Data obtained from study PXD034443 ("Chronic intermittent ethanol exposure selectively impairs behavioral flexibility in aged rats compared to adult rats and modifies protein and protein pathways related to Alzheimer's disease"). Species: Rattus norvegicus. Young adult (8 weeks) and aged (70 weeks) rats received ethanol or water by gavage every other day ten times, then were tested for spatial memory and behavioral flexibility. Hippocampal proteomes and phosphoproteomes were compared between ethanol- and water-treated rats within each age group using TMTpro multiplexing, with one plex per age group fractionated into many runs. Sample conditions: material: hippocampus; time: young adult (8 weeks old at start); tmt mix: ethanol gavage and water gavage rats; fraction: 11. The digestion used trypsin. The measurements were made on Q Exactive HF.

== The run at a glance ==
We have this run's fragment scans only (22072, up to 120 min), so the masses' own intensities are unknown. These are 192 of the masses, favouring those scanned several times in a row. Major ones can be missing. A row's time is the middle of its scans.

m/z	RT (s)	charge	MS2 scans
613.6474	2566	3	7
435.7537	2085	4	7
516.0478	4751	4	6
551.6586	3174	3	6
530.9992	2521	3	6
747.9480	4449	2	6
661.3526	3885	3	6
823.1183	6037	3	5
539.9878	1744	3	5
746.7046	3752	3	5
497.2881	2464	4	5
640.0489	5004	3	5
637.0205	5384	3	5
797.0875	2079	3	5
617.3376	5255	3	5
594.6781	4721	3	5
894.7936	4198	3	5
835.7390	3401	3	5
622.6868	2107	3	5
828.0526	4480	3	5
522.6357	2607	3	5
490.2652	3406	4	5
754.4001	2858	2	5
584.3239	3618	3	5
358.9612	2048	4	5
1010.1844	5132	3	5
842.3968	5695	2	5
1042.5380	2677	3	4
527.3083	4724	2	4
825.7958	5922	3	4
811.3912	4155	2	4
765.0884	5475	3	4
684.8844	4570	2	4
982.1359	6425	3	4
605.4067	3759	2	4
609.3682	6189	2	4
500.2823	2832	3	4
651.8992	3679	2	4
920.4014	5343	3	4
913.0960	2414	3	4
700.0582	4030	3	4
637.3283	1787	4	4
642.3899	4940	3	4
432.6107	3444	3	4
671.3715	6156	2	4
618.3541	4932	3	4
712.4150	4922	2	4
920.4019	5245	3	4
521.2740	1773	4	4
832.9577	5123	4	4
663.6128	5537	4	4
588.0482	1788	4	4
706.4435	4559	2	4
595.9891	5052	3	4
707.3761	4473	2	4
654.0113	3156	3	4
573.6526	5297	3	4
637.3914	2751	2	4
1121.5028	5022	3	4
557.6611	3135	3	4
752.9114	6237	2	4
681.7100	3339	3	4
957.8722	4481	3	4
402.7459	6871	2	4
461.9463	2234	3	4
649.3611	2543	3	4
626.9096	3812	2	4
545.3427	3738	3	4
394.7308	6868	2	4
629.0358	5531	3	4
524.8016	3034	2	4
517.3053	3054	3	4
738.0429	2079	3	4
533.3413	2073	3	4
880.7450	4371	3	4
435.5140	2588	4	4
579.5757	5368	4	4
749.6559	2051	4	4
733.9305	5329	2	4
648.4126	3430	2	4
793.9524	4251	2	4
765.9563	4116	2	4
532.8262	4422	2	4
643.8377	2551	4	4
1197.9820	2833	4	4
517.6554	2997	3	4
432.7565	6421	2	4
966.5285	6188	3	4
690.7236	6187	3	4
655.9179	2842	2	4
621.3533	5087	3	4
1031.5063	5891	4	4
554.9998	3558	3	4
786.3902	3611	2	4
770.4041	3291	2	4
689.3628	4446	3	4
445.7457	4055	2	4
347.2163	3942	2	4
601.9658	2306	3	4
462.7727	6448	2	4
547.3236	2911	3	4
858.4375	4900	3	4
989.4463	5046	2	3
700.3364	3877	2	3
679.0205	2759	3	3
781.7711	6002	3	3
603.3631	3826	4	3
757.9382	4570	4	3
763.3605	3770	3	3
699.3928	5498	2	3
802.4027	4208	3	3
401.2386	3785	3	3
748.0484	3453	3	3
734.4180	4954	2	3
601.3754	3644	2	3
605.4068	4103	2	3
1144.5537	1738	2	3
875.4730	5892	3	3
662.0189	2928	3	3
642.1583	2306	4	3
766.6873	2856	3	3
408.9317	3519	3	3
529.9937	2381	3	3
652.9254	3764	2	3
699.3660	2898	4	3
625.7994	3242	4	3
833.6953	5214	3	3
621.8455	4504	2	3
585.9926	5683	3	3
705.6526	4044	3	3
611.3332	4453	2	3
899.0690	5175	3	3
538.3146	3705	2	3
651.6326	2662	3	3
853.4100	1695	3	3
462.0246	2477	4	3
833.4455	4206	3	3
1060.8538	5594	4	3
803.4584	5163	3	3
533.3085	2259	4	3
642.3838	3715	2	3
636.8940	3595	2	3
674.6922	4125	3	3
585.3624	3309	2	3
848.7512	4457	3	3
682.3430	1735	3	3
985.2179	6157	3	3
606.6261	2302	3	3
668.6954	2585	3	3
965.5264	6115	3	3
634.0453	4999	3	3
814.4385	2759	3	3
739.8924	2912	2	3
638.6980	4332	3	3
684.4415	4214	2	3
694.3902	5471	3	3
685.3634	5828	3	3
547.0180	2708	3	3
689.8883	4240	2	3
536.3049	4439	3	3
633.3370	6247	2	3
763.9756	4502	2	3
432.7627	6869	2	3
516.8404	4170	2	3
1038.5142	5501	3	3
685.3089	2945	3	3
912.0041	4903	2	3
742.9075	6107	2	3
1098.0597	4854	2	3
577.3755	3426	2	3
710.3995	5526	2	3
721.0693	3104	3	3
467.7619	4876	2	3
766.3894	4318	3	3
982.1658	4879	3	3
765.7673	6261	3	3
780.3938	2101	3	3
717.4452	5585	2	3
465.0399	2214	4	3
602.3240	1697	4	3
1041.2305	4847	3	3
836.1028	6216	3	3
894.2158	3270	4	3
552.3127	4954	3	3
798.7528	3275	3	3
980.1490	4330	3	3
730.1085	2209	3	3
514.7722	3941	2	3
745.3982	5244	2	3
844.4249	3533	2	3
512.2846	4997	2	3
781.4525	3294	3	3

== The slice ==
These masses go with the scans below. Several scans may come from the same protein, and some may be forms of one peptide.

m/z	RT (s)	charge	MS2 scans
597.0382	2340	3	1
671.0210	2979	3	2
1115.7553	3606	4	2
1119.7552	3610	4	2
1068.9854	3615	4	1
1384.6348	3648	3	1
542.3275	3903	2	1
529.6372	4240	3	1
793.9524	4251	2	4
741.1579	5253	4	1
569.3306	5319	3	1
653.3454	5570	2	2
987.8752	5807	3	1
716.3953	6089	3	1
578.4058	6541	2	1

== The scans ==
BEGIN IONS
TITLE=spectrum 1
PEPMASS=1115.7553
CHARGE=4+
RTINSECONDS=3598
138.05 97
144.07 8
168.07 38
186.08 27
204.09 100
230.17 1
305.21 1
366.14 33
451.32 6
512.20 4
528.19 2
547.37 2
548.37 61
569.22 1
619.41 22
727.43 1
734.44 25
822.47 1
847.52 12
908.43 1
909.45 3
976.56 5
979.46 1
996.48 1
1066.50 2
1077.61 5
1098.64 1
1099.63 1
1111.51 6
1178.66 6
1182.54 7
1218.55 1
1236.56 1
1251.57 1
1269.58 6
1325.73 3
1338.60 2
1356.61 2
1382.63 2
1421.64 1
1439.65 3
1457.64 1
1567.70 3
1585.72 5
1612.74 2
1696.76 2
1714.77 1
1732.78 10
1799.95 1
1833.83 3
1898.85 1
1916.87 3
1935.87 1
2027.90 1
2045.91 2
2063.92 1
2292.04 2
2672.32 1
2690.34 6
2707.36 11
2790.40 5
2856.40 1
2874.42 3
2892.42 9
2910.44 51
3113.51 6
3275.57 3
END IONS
Proposed sequence: [TMTpro]-GTNESDASSTQFTTEIDAPK[TMTpro] carrying about 1753 Da of N-glycan of unsettled composition, probability 90%
Peak labels: [(451.32, "y1"), (548.37, "y2"), (619.41, "y3"), (734.44, "y4"), (847.52, "y5"), (976.56, "y6"), (1077.61, "y7"), (1178.66, "y8"), (1325.73, "y9"), (1799.95, "y14"), (908.43, "b6"), (979.46, "b7"), (1066.50, "b8"), (1382.63, "b11"), (1236.56, "b10-H2O"), (1612.74, "b13-H2O"), (1714.77, "b14-NH3"), (138.05, "ox HexNAc fragment"), (144.07, "ox HexNAc fragment"), (168.07, "ox HexNAc-2H2O"), (186.08, "ox HexNAc-H2O"), (204.09, "ox HexNAc"), (366.14, "ox HexHexNAc"), (512.20, "ox HexHexNAcFuc"), (528.19, "ox Hex2HexNAc"), (2707.36, "Y0"), (2910.44, "Y1"), (3113.51, "Y2"), (3275.57, "Y3"), (305.21, "intact tag")]

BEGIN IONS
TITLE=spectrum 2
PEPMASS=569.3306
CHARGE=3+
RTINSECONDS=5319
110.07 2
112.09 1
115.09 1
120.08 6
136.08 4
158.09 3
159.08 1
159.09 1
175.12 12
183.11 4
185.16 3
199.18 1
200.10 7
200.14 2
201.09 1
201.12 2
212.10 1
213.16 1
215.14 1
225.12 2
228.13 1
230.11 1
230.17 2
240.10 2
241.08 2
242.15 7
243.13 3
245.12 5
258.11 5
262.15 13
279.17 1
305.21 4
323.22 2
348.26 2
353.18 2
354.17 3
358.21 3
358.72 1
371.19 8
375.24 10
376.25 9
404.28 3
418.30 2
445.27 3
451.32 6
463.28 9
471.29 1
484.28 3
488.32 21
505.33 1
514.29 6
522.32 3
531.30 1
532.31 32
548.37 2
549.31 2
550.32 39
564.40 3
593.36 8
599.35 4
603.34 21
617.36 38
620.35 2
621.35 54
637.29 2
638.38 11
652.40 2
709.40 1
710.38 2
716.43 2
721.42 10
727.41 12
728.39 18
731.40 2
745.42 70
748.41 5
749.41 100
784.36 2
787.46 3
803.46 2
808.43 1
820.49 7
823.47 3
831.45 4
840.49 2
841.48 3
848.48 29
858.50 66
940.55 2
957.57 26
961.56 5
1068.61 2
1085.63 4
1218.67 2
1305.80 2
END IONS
Proposed sequence: [TMTpro]-ASSAQVLQELLSR, probability 99%
Peak labels: [(175.12, "y1"), (262.15, "y2"), (375.24, "y3"), (488.32, "y4"), (617.36, "y5"), (745.42, "y6"), (858.50, "y7"), (957.57, "y8"), (1085.63, "y9"), (376.25, "b1"), (463.28, "b2"), (550.32, "b3"), (621.35, "b4"), (749.41, "b5"), (848.48, "b6"), (961.56, "b7"), (1218.67, "b9"), (158.09, "y1-NH3"), (245.12, "y2-NH3"), (358.21, "y3-NH3"), (471.29, "y4-NH3"), (599.35, "y5-H2O"), (727.41, "y6-H2O"), (728.39, "y6-NH3"), (840.49, "y7-H2O"), (841.48, "y7-NH3"), (940.55, "y8-NH3"), (1068.61, "y9-NH3"), (445.27, "b2-H2O"), (532.31, "b3-H2O"), (603.34, "b4-H2O"), (731.40, "b5-H2O"), (831.45, "b6-NH3"), (348.26, "a1"), (522.32, "a3"), (593.36, "a4"), (721.42, "a5"), (820.49, "a6"), (159.08, "internal SA"), (183.11, "internal LS-H2O"), (185.16, "internal VL-CO"), (200.10, "internal AQ"), (200.14, "internal QV-CO"), (201.12, "internal LS"), (213.16, "internal VL"), (215.14, "internal EL-CO"), (225.12, "internal EL-H2O"), (228.13, "internal QV"), (230.11, "internal QE-CO"), (240.10, "internal QE-H2O"), (242.15, "internal LQ"), (243.13, "internal EL"), (258.11, "internal QE"), (353.18, "internal LQE-H2O"), (371.19, "internal LQE"), (484.28, "internal LQEL"), (112.09, "imm. R-NH3"), (305.21, "intact tag")]

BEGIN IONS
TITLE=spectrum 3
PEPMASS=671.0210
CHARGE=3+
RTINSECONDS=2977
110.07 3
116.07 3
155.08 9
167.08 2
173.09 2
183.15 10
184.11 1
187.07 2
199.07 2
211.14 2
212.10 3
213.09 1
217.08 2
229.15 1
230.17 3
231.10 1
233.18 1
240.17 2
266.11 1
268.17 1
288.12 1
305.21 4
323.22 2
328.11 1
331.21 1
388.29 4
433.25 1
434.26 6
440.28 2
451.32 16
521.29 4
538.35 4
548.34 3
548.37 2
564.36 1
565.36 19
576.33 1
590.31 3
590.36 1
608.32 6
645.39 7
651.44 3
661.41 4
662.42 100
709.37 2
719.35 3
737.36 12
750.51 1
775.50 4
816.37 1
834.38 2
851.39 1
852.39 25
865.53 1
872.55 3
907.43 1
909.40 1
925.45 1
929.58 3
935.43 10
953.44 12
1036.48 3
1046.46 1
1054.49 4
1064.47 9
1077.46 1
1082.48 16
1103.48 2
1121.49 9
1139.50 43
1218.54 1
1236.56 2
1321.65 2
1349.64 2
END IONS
Proposed sequence: [TMTpro]-ESSEDTEGPLPNK[TMTpro], probability 99%
Peak labels: [(451.32, "y1"), (565.36, "y2"), (662.42, "y3"), (775.50, "y4"), (872.55, "y5"), (929.58, "y6"), (434.26, "b1"), (521.29, "b2"), (608.32, "b3"), (737.36, "b4"), (852.39, "b5"), (953.44, "b6"), (1082.48, "b7"), (1139.50, "b8"), (1236.56, "b9"), (1349.64, "b10"), (548.34, "y2-NH3"), (645.39, "y3-NH3"), (590.31, "b3-H2O"), (719.35, "b4-H2O"), (834.38, "b5-H2O"), (935.43, "b6-H2O"), (1064.47, "b7-H2O"), (1121.49, "b8-H2O"), (1218.54, "b9-H2O"), (709.37, "a4"), (925.45, "a6"), (1054.49, "a7"), (1321.65, "a10"), (155.08, "internal GP"), (183.15, "internal PL-CO"), (184.11, "internal PN-CO"), (187.07, "internal EG"), (199.07, "internal SE-H2O"), (211.14, "internal PL"), (212.10, "internal PN"), (213.09, "internal TE-H2O"), (217.08, "internal SE"), (231.10, "internal TE"), (268.17, "internal GPL"), (288.12, "internal TEG"), (305.21, "intact tag")]

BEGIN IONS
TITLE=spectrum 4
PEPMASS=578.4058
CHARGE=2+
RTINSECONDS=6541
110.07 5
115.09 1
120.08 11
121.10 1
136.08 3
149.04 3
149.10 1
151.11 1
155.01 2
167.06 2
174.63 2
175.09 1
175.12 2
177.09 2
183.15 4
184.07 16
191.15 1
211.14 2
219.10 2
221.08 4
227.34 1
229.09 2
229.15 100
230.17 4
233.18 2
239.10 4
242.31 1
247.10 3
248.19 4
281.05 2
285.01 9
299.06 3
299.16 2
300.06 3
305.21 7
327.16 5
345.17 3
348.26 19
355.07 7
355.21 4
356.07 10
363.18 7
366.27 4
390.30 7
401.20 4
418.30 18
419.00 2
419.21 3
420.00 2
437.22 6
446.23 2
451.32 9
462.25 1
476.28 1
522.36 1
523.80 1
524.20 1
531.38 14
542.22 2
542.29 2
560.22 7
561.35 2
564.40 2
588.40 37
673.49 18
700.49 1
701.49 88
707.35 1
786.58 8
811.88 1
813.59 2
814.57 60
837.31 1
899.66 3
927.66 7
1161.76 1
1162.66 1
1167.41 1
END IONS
Proposed sequence: [TMTpro]-LLGLLLPL, probability 25%; or [TMTpro]-LIGLLLPL, probability 25%; or [TMTpro]-ILGLILPL, probability 25%; or [TMTpro]-LLGLILPL, probability 25%
I/L variants: identical fragment masses.
Peak labels, assuming the first: [(229.15, "y2"), (418.30, "b1"), (531.38, "b2"), (588.40, "b3"), (701.49, "b4"), (814.57, "b5"), (927.66, "b6"), (211.14, "y2-H2O"), (390.30, "a1"), (673.49, "a4"), (786.58, "a5"), (899.66, "a6"), (305.21, "intact tag")]

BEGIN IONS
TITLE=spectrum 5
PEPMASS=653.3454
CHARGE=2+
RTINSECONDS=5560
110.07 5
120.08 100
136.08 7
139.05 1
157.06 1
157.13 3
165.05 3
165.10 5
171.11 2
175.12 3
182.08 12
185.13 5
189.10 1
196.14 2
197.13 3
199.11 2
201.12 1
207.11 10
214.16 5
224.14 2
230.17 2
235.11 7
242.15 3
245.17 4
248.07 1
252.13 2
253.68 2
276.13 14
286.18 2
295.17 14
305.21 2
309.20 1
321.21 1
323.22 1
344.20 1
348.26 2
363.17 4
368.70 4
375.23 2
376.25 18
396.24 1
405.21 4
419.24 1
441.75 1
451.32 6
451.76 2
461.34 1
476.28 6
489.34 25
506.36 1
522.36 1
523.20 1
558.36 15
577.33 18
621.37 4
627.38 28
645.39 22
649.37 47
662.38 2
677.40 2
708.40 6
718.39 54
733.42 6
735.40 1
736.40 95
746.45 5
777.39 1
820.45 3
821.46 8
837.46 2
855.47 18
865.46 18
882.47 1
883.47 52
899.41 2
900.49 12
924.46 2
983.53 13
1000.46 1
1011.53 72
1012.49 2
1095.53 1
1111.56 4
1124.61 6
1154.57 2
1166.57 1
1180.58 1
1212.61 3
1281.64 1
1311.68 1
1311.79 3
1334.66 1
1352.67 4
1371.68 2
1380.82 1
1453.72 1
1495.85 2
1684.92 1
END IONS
Proposed sequence: [TMTpro]-ALC[Carbamidomethyl]SFQIY, probability 99%
Peak labels: [(182.08, "y1"), (295.17, "y2"), (376.25, "b1"), (489.34, "b2"), (649.37, "b3"), (736.40, "b4"), (883.47, "b5"), (1011.53, "b6"), (1124.61, "b7"), (405.21, "y3-H2O"), (718.39, "b4-H2O"), (865.46, "b5-H2O"), (348.26, "a1"), (461.34, "a2"), (621.37, "a3"), (708.40, "a4"), (855.47, "a5"), (983.53, "a6"), (207.11, "internal SF-CO"), (214.16, "internal QI-CO"), (235.11, "internal SF"), (242.15, "internal QI"), (248.07, "internal C[Carbamidomethyl]S"), (276.13, "internal FQ"), (363.17, "internal SFQ"), (523.20, "internal C[Carbamidomethyl]SFQ"), (120.08, "imm. F"), (136.08, "imm. Y"), (305.21, "intact tag")]

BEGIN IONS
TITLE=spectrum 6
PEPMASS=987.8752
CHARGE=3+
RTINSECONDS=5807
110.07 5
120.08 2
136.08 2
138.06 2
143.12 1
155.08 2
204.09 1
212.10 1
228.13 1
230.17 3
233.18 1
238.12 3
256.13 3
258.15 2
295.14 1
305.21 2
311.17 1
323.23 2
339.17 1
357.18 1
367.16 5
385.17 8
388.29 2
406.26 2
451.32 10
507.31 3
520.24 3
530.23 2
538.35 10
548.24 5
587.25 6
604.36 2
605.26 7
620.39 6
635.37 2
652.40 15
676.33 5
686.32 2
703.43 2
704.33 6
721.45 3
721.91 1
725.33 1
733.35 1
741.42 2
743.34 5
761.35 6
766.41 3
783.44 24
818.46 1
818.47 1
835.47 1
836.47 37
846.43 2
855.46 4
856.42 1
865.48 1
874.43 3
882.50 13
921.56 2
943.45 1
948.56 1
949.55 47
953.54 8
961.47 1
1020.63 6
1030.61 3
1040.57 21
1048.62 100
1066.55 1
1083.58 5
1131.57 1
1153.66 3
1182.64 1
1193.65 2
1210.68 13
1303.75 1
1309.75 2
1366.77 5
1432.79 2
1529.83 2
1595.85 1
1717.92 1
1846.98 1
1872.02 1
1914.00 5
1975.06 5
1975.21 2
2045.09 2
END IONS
Proposed sequence: [TMTpro]-TTLTDLVPGTEYGVGISAVMNSK[TMTpro], probability 99%
Peak labels: [(451.32, "y1"), (538.35, "y2"), (652.40, "y3"), (783.44, "y4"), (882.50, "y5"), (953.54, "y6"), (1040.57, "y7"), (1153.66, "y8"), (1210.68, "y9"), (1309.75, "y10"), (1366.77, "y11"), (1529.83, "y12"), (1914.00, "y16"), (406.26, "b1"), (507.31, "b2"), (620.39, "b3"), (721.45, "b4"), (836.47, "b5"), (949.55, "b6"), (1048.62, "b7"), (1303.75, "b10"), (1432.79, "b11"), (1595.85, "b12"), (635.37, "y3-NH3"), (766.41, "y4-NH3"), (865.48, "y5-NH3"), (1193.65, "y9-NH3"), (703.43, "b4-H2O"), (818.46, "b5-H2O"), (1030.61, "b7-H2O"), (921.56, "a6"), (1020.63, "a7"), (155.08, "internal PG"), (238.12, "internal PGT-H2O"), (256.13, "internal PGT"), (258.15, "internal GIS"), (385.17, "internal PGTE"), (548.24, "internal PGTEY"), (605.26, "internal PGTEYG"), (136.08, "imm. Y"), (305.21, "intact tag")]

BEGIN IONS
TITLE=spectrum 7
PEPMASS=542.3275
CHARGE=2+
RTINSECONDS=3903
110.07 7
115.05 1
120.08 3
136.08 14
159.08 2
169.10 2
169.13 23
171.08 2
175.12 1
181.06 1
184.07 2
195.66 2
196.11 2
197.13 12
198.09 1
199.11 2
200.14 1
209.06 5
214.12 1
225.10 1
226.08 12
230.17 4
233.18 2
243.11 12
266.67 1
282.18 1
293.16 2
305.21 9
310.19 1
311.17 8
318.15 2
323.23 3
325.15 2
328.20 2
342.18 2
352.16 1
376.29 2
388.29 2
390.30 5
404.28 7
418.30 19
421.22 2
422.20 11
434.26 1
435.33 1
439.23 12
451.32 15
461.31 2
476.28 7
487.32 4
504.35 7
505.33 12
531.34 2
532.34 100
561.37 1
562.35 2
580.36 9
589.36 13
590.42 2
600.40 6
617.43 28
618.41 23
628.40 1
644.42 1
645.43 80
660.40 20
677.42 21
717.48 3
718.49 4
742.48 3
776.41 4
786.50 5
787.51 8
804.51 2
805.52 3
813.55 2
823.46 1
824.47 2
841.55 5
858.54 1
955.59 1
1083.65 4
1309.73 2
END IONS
Proposed sequence: [TMTpro]-VQIPVSH, probability 95%
Peak labels: [(243.11, "y2"), (342.18, "y3"), (439.23, "y4"), (404.28, "b1"), (532.34, "b2"), (645.43, "b3"), (742.48, "b4"), (841.55, "b5"), (225.10, "y2-H2O"), (421.22, "y4-H2O"), (628.40, "b3-NH3"), (376.29, "a1"), (504.35, "a2"), (617.43, "a3"), (813.55, "a5"), (1083.65, "precursor"), (169.13, "internal PV-CO"), (197.13, "internal PV"), (110.07, "imm. H"), (305.21, "intact tag")]

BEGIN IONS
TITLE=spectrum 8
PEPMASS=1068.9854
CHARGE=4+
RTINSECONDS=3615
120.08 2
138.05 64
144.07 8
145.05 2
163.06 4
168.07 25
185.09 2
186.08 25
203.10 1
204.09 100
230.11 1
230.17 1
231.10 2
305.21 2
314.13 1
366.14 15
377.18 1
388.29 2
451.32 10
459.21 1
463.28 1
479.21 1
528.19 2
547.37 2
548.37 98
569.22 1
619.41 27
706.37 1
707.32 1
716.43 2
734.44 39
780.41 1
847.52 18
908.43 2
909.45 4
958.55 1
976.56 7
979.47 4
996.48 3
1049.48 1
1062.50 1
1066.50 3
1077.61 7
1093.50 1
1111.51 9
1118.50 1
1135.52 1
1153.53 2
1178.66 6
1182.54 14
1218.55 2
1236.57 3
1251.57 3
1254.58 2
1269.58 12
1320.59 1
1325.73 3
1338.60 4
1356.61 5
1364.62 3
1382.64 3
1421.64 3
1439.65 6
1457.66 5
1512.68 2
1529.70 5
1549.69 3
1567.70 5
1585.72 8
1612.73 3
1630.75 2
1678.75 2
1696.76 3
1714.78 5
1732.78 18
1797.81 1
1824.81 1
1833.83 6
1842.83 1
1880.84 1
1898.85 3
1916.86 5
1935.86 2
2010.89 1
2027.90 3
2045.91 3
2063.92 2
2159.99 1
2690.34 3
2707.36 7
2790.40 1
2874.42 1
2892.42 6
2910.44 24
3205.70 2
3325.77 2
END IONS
Proposed sequence: [TMTpro]-GTNESDASSTQFTTEIDAPK[TMTpro] carrying about 1566 Da of N-glycan of unsettled composition, probability 90%
Peak labels: [(451.32, "y1"), (548.37, "y2"), (619.41, "y3"), (734.44, "y4"), (847.52, "y5"), (976.56, "y6"), (1077.61, "y7"), (1178.66, "y8"), (1325.73, "y9"), (463.28, "b2"), (706.37, "b4"), (908.43, "b6"), (979.47, "b7"), (1066.50, "b8"), (1153.53, "b9"), (1254.58, "b10"), (1382.64, "b11"), (1529.70, "b12"), (1630.75, "b13"), (2159.99, "b18"), (716.43, "y4-H2O"), (958.55, "y6-H2O"), (1049.48, "b8-NH3"), (1135.52, "b9-H2O"), (1236.57, "b10-H2O"), (1364.62, "b11-H2O"), (1512.68, "b12-NH3"), (1612.73, "b13-H2O"), (1714.78, "b14-NH3"), (1842.83, "b15-H2O"), (138.05, "ox HexNAc fragment"), (144.07, "ox HexNAc fragment"), (168.07, "ox HexNAc-2H2O"), (186.08, "ox HexNAc-H2O"), (204.09, "ox HexNAc"), (366.14, "ox HexHexNAc"), (528.19, "ox Hex2HexNAc"), (2707.36, "Y0"), (2910.44, "Y1"), (185.09, "internal TT-H2O"), (203.10, "internal TT"), (230.11, "internal TQ"), (231.10, "internal TE"), (377.18, "internal TQF"), (459.21, "internal TEID"), (479.21, "internal FTTE"), (120.08, "imm. F"), (305.21, "intact tag")]

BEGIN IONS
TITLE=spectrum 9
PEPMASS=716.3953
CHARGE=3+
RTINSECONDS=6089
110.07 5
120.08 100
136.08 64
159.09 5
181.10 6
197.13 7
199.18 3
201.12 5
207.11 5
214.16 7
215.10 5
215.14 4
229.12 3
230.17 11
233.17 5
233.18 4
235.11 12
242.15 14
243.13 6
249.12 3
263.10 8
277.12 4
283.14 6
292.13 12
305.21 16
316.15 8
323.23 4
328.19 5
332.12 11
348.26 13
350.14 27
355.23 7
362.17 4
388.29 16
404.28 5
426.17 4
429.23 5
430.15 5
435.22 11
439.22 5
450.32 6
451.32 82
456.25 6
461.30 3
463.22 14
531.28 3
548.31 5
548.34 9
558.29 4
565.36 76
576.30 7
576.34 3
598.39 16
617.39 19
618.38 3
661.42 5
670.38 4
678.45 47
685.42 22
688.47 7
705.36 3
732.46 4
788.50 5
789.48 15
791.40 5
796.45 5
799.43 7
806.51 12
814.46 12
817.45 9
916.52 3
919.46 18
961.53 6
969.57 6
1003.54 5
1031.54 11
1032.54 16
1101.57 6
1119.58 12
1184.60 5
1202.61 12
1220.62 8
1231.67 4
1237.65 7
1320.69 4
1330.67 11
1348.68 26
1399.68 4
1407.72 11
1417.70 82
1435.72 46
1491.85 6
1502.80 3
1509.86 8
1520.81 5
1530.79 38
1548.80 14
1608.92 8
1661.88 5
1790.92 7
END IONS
Proposed sequence: FSDLIQLVDFYQLNK[TMTpro], probability 99%
Peak labels: [(451.32, "y1"), (565.36, "y2"), (678.45, "y3"), (806.51, "y4"), (969.57, "y5"), (1231.67, "y7"), (235.11, "b2"), (350.14, "b3"), (463.22, "b4"), (576.30, "b5"), (817.45, "b7"), (916.52, "b8"), (1031.54, "b9"), (548.34, "y2-NH3"), (661.42, "y3-NH3"), (788.50, "y4-H2O"), (789.48, "y4-NH3"), (332.12, "b3-H2O"), (558.29, "b5-H2O"), (799.43, "b7-H2O"), (207.11, "a2"), (435.22, "a4"), (548.31, "a5"), (1003.54, "a9"), (201.12, "internal DL-CO"), (214.16, "internal IQ-CO"), (215.10, "internal VD"), (229.12, "internal DL"), (242.15, "internal IQ"), (263.10, "internal DF"), (292.13, "internal YQ"), (316.15, "internal SDL"), (328.19, "internal LVD"), (355.23, "internal LIQ"), (362.17, "internal VDF"), (426.17, "internal DFY"), (429.23, "internal SDLI"), (456.25, "internal QLVD"), (120.08, "imm. F"), (136.08, "imm. Y"), (305.21, "intact tag")]

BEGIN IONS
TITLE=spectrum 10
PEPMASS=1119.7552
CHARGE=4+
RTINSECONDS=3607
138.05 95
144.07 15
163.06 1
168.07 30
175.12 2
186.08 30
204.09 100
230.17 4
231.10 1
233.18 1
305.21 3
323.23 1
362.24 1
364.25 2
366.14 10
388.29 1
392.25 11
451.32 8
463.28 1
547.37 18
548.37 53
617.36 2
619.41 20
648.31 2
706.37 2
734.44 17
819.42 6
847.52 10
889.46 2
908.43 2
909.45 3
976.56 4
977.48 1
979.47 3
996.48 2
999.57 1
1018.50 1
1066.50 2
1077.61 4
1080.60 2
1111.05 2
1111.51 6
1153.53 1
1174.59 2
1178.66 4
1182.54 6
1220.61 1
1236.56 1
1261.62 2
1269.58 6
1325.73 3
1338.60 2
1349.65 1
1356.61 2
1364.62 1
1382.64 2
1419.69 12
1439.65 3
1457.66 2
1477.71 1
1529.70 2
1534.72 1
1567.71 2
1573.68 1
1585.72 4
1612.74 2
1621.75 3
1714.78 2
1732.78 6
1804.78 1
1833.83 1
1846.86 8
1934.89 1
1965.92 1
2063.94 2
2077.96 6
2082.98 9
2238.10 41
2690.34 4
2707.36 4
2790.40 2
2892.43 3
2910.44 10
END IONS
Proposed sequence: [TMTpro]-GTNESDASSTQFTTEIDAPK[TMTpro] with an N-glycan of about 1769 Da, composition not settled, probability 90%
Peak labels: [(451.32, "y1"), (548.37, "y2"), (619.41, "y3"), (734.44, "y4"), (847.52, "y5"), (976.56, "y6"), (1077.61, "y7"), (1178.66, "y8"), (1325.73, "y9"), (362.24, "b1"), (463.28, "b2"), (706.37, "b4"), (908.43, "b6"), (979.47, "b7"), (1066.50, "b8"), (1153.53, "b9"), (1382.64, "b11"), (1529.70, "b12"), (1236.56, "b10-H2O"), (1364.62, "b11-H2O"), (1612.74, "b13-H2O"), (1714.78, "b14-NH3"), (138.05, "ox HexNAc fragment"), (144.07, "ox HexNAc fragment"), (168.07, "ox HexNAc-2H2O"), (186.08, "ox HexNAc-H2O"), (204.09, "ox HexNAc"), (366.14, "ox HexHexNAc"), (2707.36, "Y0"), (2910.44, "Y1"), (231.10, "internal TE"), (305.21, "intact tag")]

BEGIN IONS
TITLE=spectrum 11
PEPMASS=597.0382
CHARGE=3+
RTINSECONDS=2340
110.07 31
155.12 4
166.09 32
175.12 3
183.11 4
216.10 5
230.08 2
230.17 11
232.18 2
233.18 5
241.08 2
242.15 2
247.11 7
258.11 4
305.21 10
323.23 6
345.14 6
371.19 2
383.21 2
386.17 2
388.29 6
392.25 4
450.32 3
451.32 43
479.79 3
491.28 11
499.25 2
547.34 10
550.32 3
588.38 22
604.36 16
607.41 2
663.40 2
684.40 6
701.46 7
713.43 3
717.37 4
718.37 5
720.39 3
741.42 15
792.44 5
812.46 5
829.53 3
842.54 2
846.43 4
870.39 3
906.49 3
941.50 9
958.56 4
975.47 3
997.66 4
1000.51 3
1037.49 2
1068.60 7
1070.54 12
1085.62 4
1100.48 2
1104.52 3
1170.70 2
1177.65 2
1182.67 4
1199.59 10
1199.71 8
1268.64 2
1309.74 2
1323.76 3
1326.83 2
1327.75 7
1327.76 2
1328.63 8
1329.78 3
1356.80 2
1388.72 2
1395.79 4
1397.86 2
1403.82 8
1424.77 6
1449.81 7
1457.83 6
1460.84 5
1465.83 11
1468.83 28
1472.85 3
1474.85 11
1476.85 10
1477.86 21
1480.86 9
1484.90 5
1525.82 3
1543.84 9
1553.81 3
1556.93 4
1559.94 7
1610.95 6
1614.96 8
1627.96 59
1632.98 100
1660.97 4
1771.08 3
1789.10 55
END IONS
Proposed sequence: [TMTpro]-SASLENK[TMTpro]K[TMTpro], probability 90%
Peak labels: [(451.32, "y1"), (997.66, "y3"), (1326.83, "y6"), (1397.86, "y7"), (392.25, "b1"), (550.32, "b3"), (663.40, "b4"), (792.44, "b5"), (906.49, "b6"), (1789.10, "precursor"), (305.21, "intact tag")]

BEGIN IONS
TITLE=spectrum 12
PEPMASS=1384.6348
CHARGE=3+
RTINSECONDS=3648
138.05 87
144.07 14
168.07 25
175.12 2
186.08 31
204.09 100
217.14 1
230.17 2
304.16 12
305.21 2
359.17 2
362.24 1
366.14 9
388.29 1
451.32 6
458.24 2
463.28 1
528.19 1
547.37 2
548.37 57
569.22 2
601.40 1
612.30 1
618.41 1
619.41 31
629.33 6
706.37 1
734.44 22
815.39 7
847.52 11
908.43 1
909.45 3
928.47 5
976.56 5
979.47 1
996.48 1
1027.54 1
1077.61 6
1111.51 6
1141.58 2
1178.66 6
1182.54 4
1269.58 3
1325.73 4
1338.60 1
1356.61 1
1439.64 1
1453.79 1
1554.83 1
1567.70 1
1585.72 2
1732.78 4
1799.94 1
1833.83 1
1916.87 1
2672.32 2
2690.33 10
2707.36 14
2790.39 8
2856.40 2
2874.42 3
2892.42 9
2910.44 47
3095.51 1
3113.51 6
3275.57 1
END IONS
Proposed sequence: [TMTpro]-GTNESDASSTQFTTEIDAPK[TMTpro] with an N-glycan of about 1445 Da, composition not settled, probability 90%
Peak labels: [(451.32, "y1"), (548.37, "y2"), (619.41, "y3"), (734.44, "y4"), (847.52, "y5"), (976.56, "y6"), (1077.61, "y7"), (1178.66, "y8"), (1325.73, "y9"), (1453.79, "y10"), (1554.83, "y11"), (1799.94, "y14"), (362.24, "b1"), (463.28, "b2"), (706.37, "b4"), (908.43, "b6"), (979.47, "b7"), (601.40, "y3-H2O"), (138.05, "ox HexNAc fragment"), (144.07, "ox HexNAc fragment"), (168.07, "ox HexNAc-2H2O"), (186.08, "ox HexNAc-H2O"), (204.09, "ox HexNAc"), (366.14, "ox HexHexNAc"), (528.19, "ox Hex2HexNAc"), (2707.36, "Y0"), (2910.44, "Y1"), (3113.51, "Y2"), (3275.57, "Y3"), (305.21, "intact tag")]

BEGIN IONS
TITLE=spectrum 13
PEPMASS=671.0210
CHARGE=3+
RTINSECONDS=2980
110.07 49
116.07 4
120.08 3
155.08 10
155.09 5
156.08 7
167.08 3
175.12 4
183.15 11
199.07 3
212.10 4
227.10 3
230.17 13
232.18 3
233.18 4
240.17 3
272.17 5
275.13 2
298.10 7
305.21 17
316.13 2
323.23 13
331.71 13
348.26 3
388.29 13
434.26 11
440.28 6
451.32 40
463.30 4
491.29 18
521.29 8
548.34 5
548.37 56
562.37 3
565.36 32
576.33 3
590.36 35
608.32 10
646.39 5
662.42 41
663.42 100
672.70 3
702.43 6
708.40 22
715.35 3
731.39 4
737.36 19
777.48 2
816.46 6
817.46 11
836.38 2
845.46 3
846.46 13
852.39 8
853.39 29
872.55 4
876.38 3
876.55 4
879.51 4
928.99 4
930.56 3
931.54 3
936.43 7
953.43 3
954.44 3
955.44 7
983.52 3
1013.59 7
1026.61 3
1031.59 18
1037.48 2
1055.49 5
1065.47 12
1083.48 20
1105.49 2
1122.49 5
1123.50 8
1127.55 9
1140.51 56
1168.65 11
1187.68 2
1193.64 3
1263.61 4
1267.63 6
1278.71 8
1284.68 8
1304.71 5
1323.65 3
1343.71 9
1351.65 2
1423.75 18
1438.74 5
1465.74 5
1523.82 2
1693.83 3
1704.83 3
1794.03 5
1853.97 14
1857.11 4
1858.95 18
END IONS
The same precursor as scan 3 and at about the same time. The peaks in common include scan 3's b3, b4, b5, b6, y1, y2, y3 and y5.
Proposed sequence: [TMTpro]-ESSEDTEGPLPNK[TMTpro], probability 99%
Peak labels: [(451.32, "y1"), (565.36, "y2"), (662.42, "y3"), (331.71, "y3(2+)"), (872.55, "y5"), (434.26, "b1"), (521.29, "b2"), (608.32, "b3"), (737.36, "b4"), (852.39, "b5"), (953.43, "b6"), (548.34, "y2-NH3"), (305.21, "intact tag"), (954.44, "b6 isotope")]
Likely also present: [TMTpro]-WVPEITHHC[Carbamidomethyl]PK[TMTpro] (3+, m/z 671.37): y2 548.37, b2 590.36, y3 708.40, b4 816.46, y4 845.46, b8 1304.71

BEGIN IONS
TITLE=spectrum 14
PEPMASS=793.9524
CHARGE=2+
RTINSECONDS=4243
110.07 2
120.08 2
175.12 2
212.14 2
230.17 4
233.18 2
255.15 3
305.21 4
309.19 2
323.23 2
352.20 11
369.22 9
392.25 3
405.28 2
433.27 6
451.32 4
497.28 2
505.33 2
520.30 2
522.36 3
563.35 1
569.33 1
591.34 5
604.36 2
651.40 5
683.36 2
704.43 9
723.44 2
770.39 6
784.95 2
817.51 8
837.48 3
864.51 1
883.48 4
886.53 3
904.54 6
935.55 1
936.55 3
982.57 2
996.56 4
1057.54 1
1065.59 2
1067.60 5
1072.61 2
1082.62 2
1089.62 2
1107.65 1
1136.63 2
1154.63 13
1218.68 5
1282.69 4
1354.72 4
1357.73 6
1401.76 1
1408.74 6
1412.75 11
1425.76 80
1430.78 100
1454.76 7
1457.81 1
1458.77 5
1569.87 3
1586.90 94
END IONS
Proposed sequence: [TMTpro]-QSALISWQPPR, probability 99%
Peak labels: [(175.12, "y1"), (369.22, "y3"), (497.28, "y4"), (683.36, "y5"), (770.39, "y6"), (883.48, "y7"), (996.56, "y8"), (1067.60, "y9"), (1154.63, "y10"), (433.27, "b1"), (520.30, "b2"), (591.34, "b3"), (704.43, "b4"), (817.51, "b5"), (904.54, "b6"), (1218.68, "b8"), (255.15, "y2-NH3"), (352.20, "y3-NH3"), (1136.63, "y10-H2O"), (886.53, "b6-H2O"), (1072.61, "b7-H2O"), (405.28, "a1"), (563.35, "a3"), (784.95, "precursor-H2O(2+)"), (1586.90, "precursor"), (305.21, "intact tag")]

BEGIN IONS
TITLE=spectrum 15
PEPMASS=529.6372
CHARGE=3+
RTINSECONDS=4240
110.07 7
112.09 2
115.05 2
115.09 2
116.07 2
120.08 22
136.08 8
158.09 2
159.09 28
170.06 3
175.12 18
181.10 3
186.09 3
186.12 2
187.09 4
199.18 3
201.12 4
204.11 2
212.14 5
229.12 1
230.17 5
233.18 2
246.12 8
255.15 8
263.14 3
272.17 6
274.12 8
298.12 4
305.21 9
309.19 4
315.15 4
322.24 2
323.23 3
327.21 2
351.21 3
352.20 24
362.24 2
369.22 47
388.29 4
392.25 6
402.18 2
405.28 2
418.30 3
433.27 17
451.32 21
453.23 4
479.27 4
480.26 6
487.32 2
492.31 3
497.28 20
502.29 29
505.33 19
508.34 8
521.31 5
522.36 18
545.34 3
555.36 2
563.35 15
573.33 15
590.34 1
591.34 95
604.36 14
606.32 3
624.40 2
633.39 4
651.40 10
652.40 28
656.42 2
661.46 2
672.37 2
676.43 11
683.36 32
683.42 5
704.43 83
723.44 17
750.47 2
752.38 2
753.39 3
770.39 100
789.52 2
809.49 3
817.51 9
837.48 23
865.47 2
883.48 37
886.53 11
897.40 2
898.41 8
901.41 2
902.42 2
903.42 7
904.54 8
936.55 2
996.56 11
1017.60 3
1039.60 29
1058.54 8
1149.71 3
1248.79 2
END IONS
The same neutral mass as scan 14, in a different charge state and at about the same time. The peaks in common include scan 14's b6, y1, y3, y4, y5, y6, y7 and y8.
Proposed sequence: [TMTpro]-QSALISWQPPR, probability 99%
Peak labels: [(175.12, "y1"), (272.17, "y2"), (369.22, "y3"), (497.28, "y4"), (683.36, "y5"), (770.39, "y6"), (883.48, "y7"), (996.56, "y8"), (433.27, "b1"), (591.34, "b3"), (704.43, "b4"), (817.51, "b5"), (904.54, "b6"), (158.09, "y1-NH3"), (255.15, "y2-NH3"), (351.21, "y3-H2O"), (352.20, "y3-NH3"), (479.27, "y4-H2O"), (480.26, "y4-NH3"), (752.38, "y6-H2O"), (865.47, "y7-H2O"), (502.29, "b2-H2O"), (573.33, "b3-H2O"), (886.53, "b6-H2O"), (405.28, "a1"), (492.31, "a2"), (563.35, "a3"), (676.43, "a4"), (789.52, "a5"), (201.12, "internal IS"), (246.12, "internal SW-CO"), (274.12, "internal SW"), (315.15, "internal WQ"), (402.18, "internal SWQ"), (112.09, "imm. R-NH3"), (159.09, "imm. W"), (305.21, "intact tag")]

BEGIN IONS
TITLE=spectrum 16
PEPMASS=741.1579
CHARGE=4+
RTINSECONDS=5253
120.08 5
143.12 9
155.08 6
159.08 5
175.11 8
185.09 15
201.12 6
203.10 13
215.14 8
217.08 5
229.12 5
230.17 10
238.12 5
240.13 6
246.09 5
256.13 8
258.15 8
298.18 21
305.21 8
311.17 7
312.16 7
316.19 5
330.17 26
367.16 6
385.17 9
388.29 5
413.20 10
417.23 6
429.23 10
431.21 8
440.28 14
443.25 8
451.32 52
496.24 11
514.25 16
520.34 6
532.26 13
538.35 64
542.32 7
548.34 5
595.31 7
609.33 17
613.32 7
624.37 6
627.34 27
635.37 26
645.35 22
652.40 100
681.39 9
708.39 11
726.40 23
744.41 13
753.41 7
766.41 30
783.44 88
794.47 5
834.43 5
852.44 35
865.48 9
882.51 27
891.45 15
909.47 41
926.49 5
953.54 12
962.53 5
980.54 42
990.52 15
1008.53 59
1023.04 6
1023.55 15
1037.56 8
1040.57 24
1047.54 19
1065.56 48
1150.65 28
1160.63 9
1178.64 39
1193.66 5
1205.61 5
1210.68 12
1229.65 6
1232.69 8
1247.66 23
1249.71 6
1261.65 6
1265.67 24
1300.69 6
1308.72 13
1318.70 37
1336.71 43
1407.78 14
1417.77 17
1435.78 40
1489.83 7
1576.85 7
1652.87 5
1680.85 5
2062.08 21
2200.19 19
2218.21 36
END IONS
Same neutral mass as scan 6, in a different charge state, but 9 min earlier. Shared peaks include that scan's y1, y2, y3, y4, y5, y6, y7 and y9.
Proposed sequence: [TMTpro]-TTLTDLVPGTEYGVGISAVMNSK[TMTpro], probability 90%
Peak labels: [(451.32, "y1"), (538.35, "y2"), (652.40, "y3"), (783.44, "y4"), (882.51, "y5"), (953.54, "y6"), (1040.57, "y7"), (1210.68, "y9"), (1652.87, "b13"), (520.34, "y2-H2O"), (635.37, "y3-NH3"), (766.41, "y4-NH3"), (865.48, "y5-NH3"), (1023.55, "y7-NH3"), (1193.66, "y9-NH3"), (238.12, "internal PGT-H2O"), (240.13, "internal GIS-H2O"), (256.13, "internal PGT"), (258.15, "internal GIS"), (298.18, "internal TLT-H2O"), (312.16, "internal LTD-H2O"), (316.19, "internal TLT"), (330.17, "internal LTD"), (385.17, "internal PGTE"), (429.23, "internal TDLV"), (431.21, "internal TLTD"), (443.25, "internal LTDL"), (305.21, "intact tag")]

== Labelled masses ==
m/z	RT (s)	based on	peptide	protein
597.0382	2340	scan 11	[TMTpro]-SASLENK[TMTpro]K[TMTpro]	Tjp1
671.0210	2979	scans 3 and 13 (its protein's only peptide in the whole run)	[TMTpro]-ESSEDTEGPLPNK[TMTpro]	Son (rests on one peptide)
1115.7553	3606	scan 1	[TMTpro]-GTNESDASSTQFTTEIDAPK[TMTpro] plus an N-glycan near 1753 Da; its composition is open	Tnr
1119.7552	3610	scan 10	[TMTpro]-GTNESDASSTQFTTEIDAPK[TMTpro] with an N-glycan of about 1769 Da, composition not settled	Tnr
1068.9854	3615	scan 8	[TMTpro]-GTNESDASSTQFTTEIDAPK[TMTpro], glycosylated (about 1566 Da of glycan, composition uncertain)	Tnr
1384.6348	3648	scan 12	[TMTpro]-GTNESDASSTQFTTEIDAPK[TMTpro] carrying about 1445 Da of N-glycan of unsettled composition	Tnr
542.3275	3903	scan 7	[TMTpro]-VQIPVSH	Tjp1
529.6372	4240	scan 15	[TMTpro]-QSALISWQPPR	Tnr
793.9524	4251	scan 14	[TMTpro]-QSALISWQPPR	Tnr
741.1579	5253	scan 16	[TMTpro]-TTLTDLVPGTEYGVGISAVMNSK[TMTpro]	Tnr
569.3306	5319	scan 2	[TMTpro]-ASSAQVLQELLSR	Tnr
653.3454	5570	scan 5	[TMTpro]-ALC[Carbamidomethyl]SFQIY	Cst3
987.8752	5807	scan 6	[TMTpro]-TTLTDLVPGTEYGVGISAVMNSK[TMTpro]	Tnr
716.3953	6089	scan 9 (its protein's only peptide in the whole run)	FSDLIQLVDFYQLNK[TMTpro]	Grb10 (rests on one peptide)
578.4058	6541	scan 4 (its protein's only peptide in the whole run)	[TMTpro]-LLGLLLPL (I or L uncertain)	Ipo4 (rests on one peptide)

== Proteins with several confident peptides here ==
- Scans 1, 2, 6, 8, 10, 12, 14, 15 and 16: 4 peptides of Tenascin-R (Tnr, Q05546). These scans cover residues 128-140, 578-597, 650-672 and 1053-1063 of its 1356 residues.
- Scans 7 and 11: 2 peptides of Tight junction protein ZO-1 (Tjp1, A0A0G2K2P5). These scans cover residues 112-118 and 1275-1282 of its 1765 residues.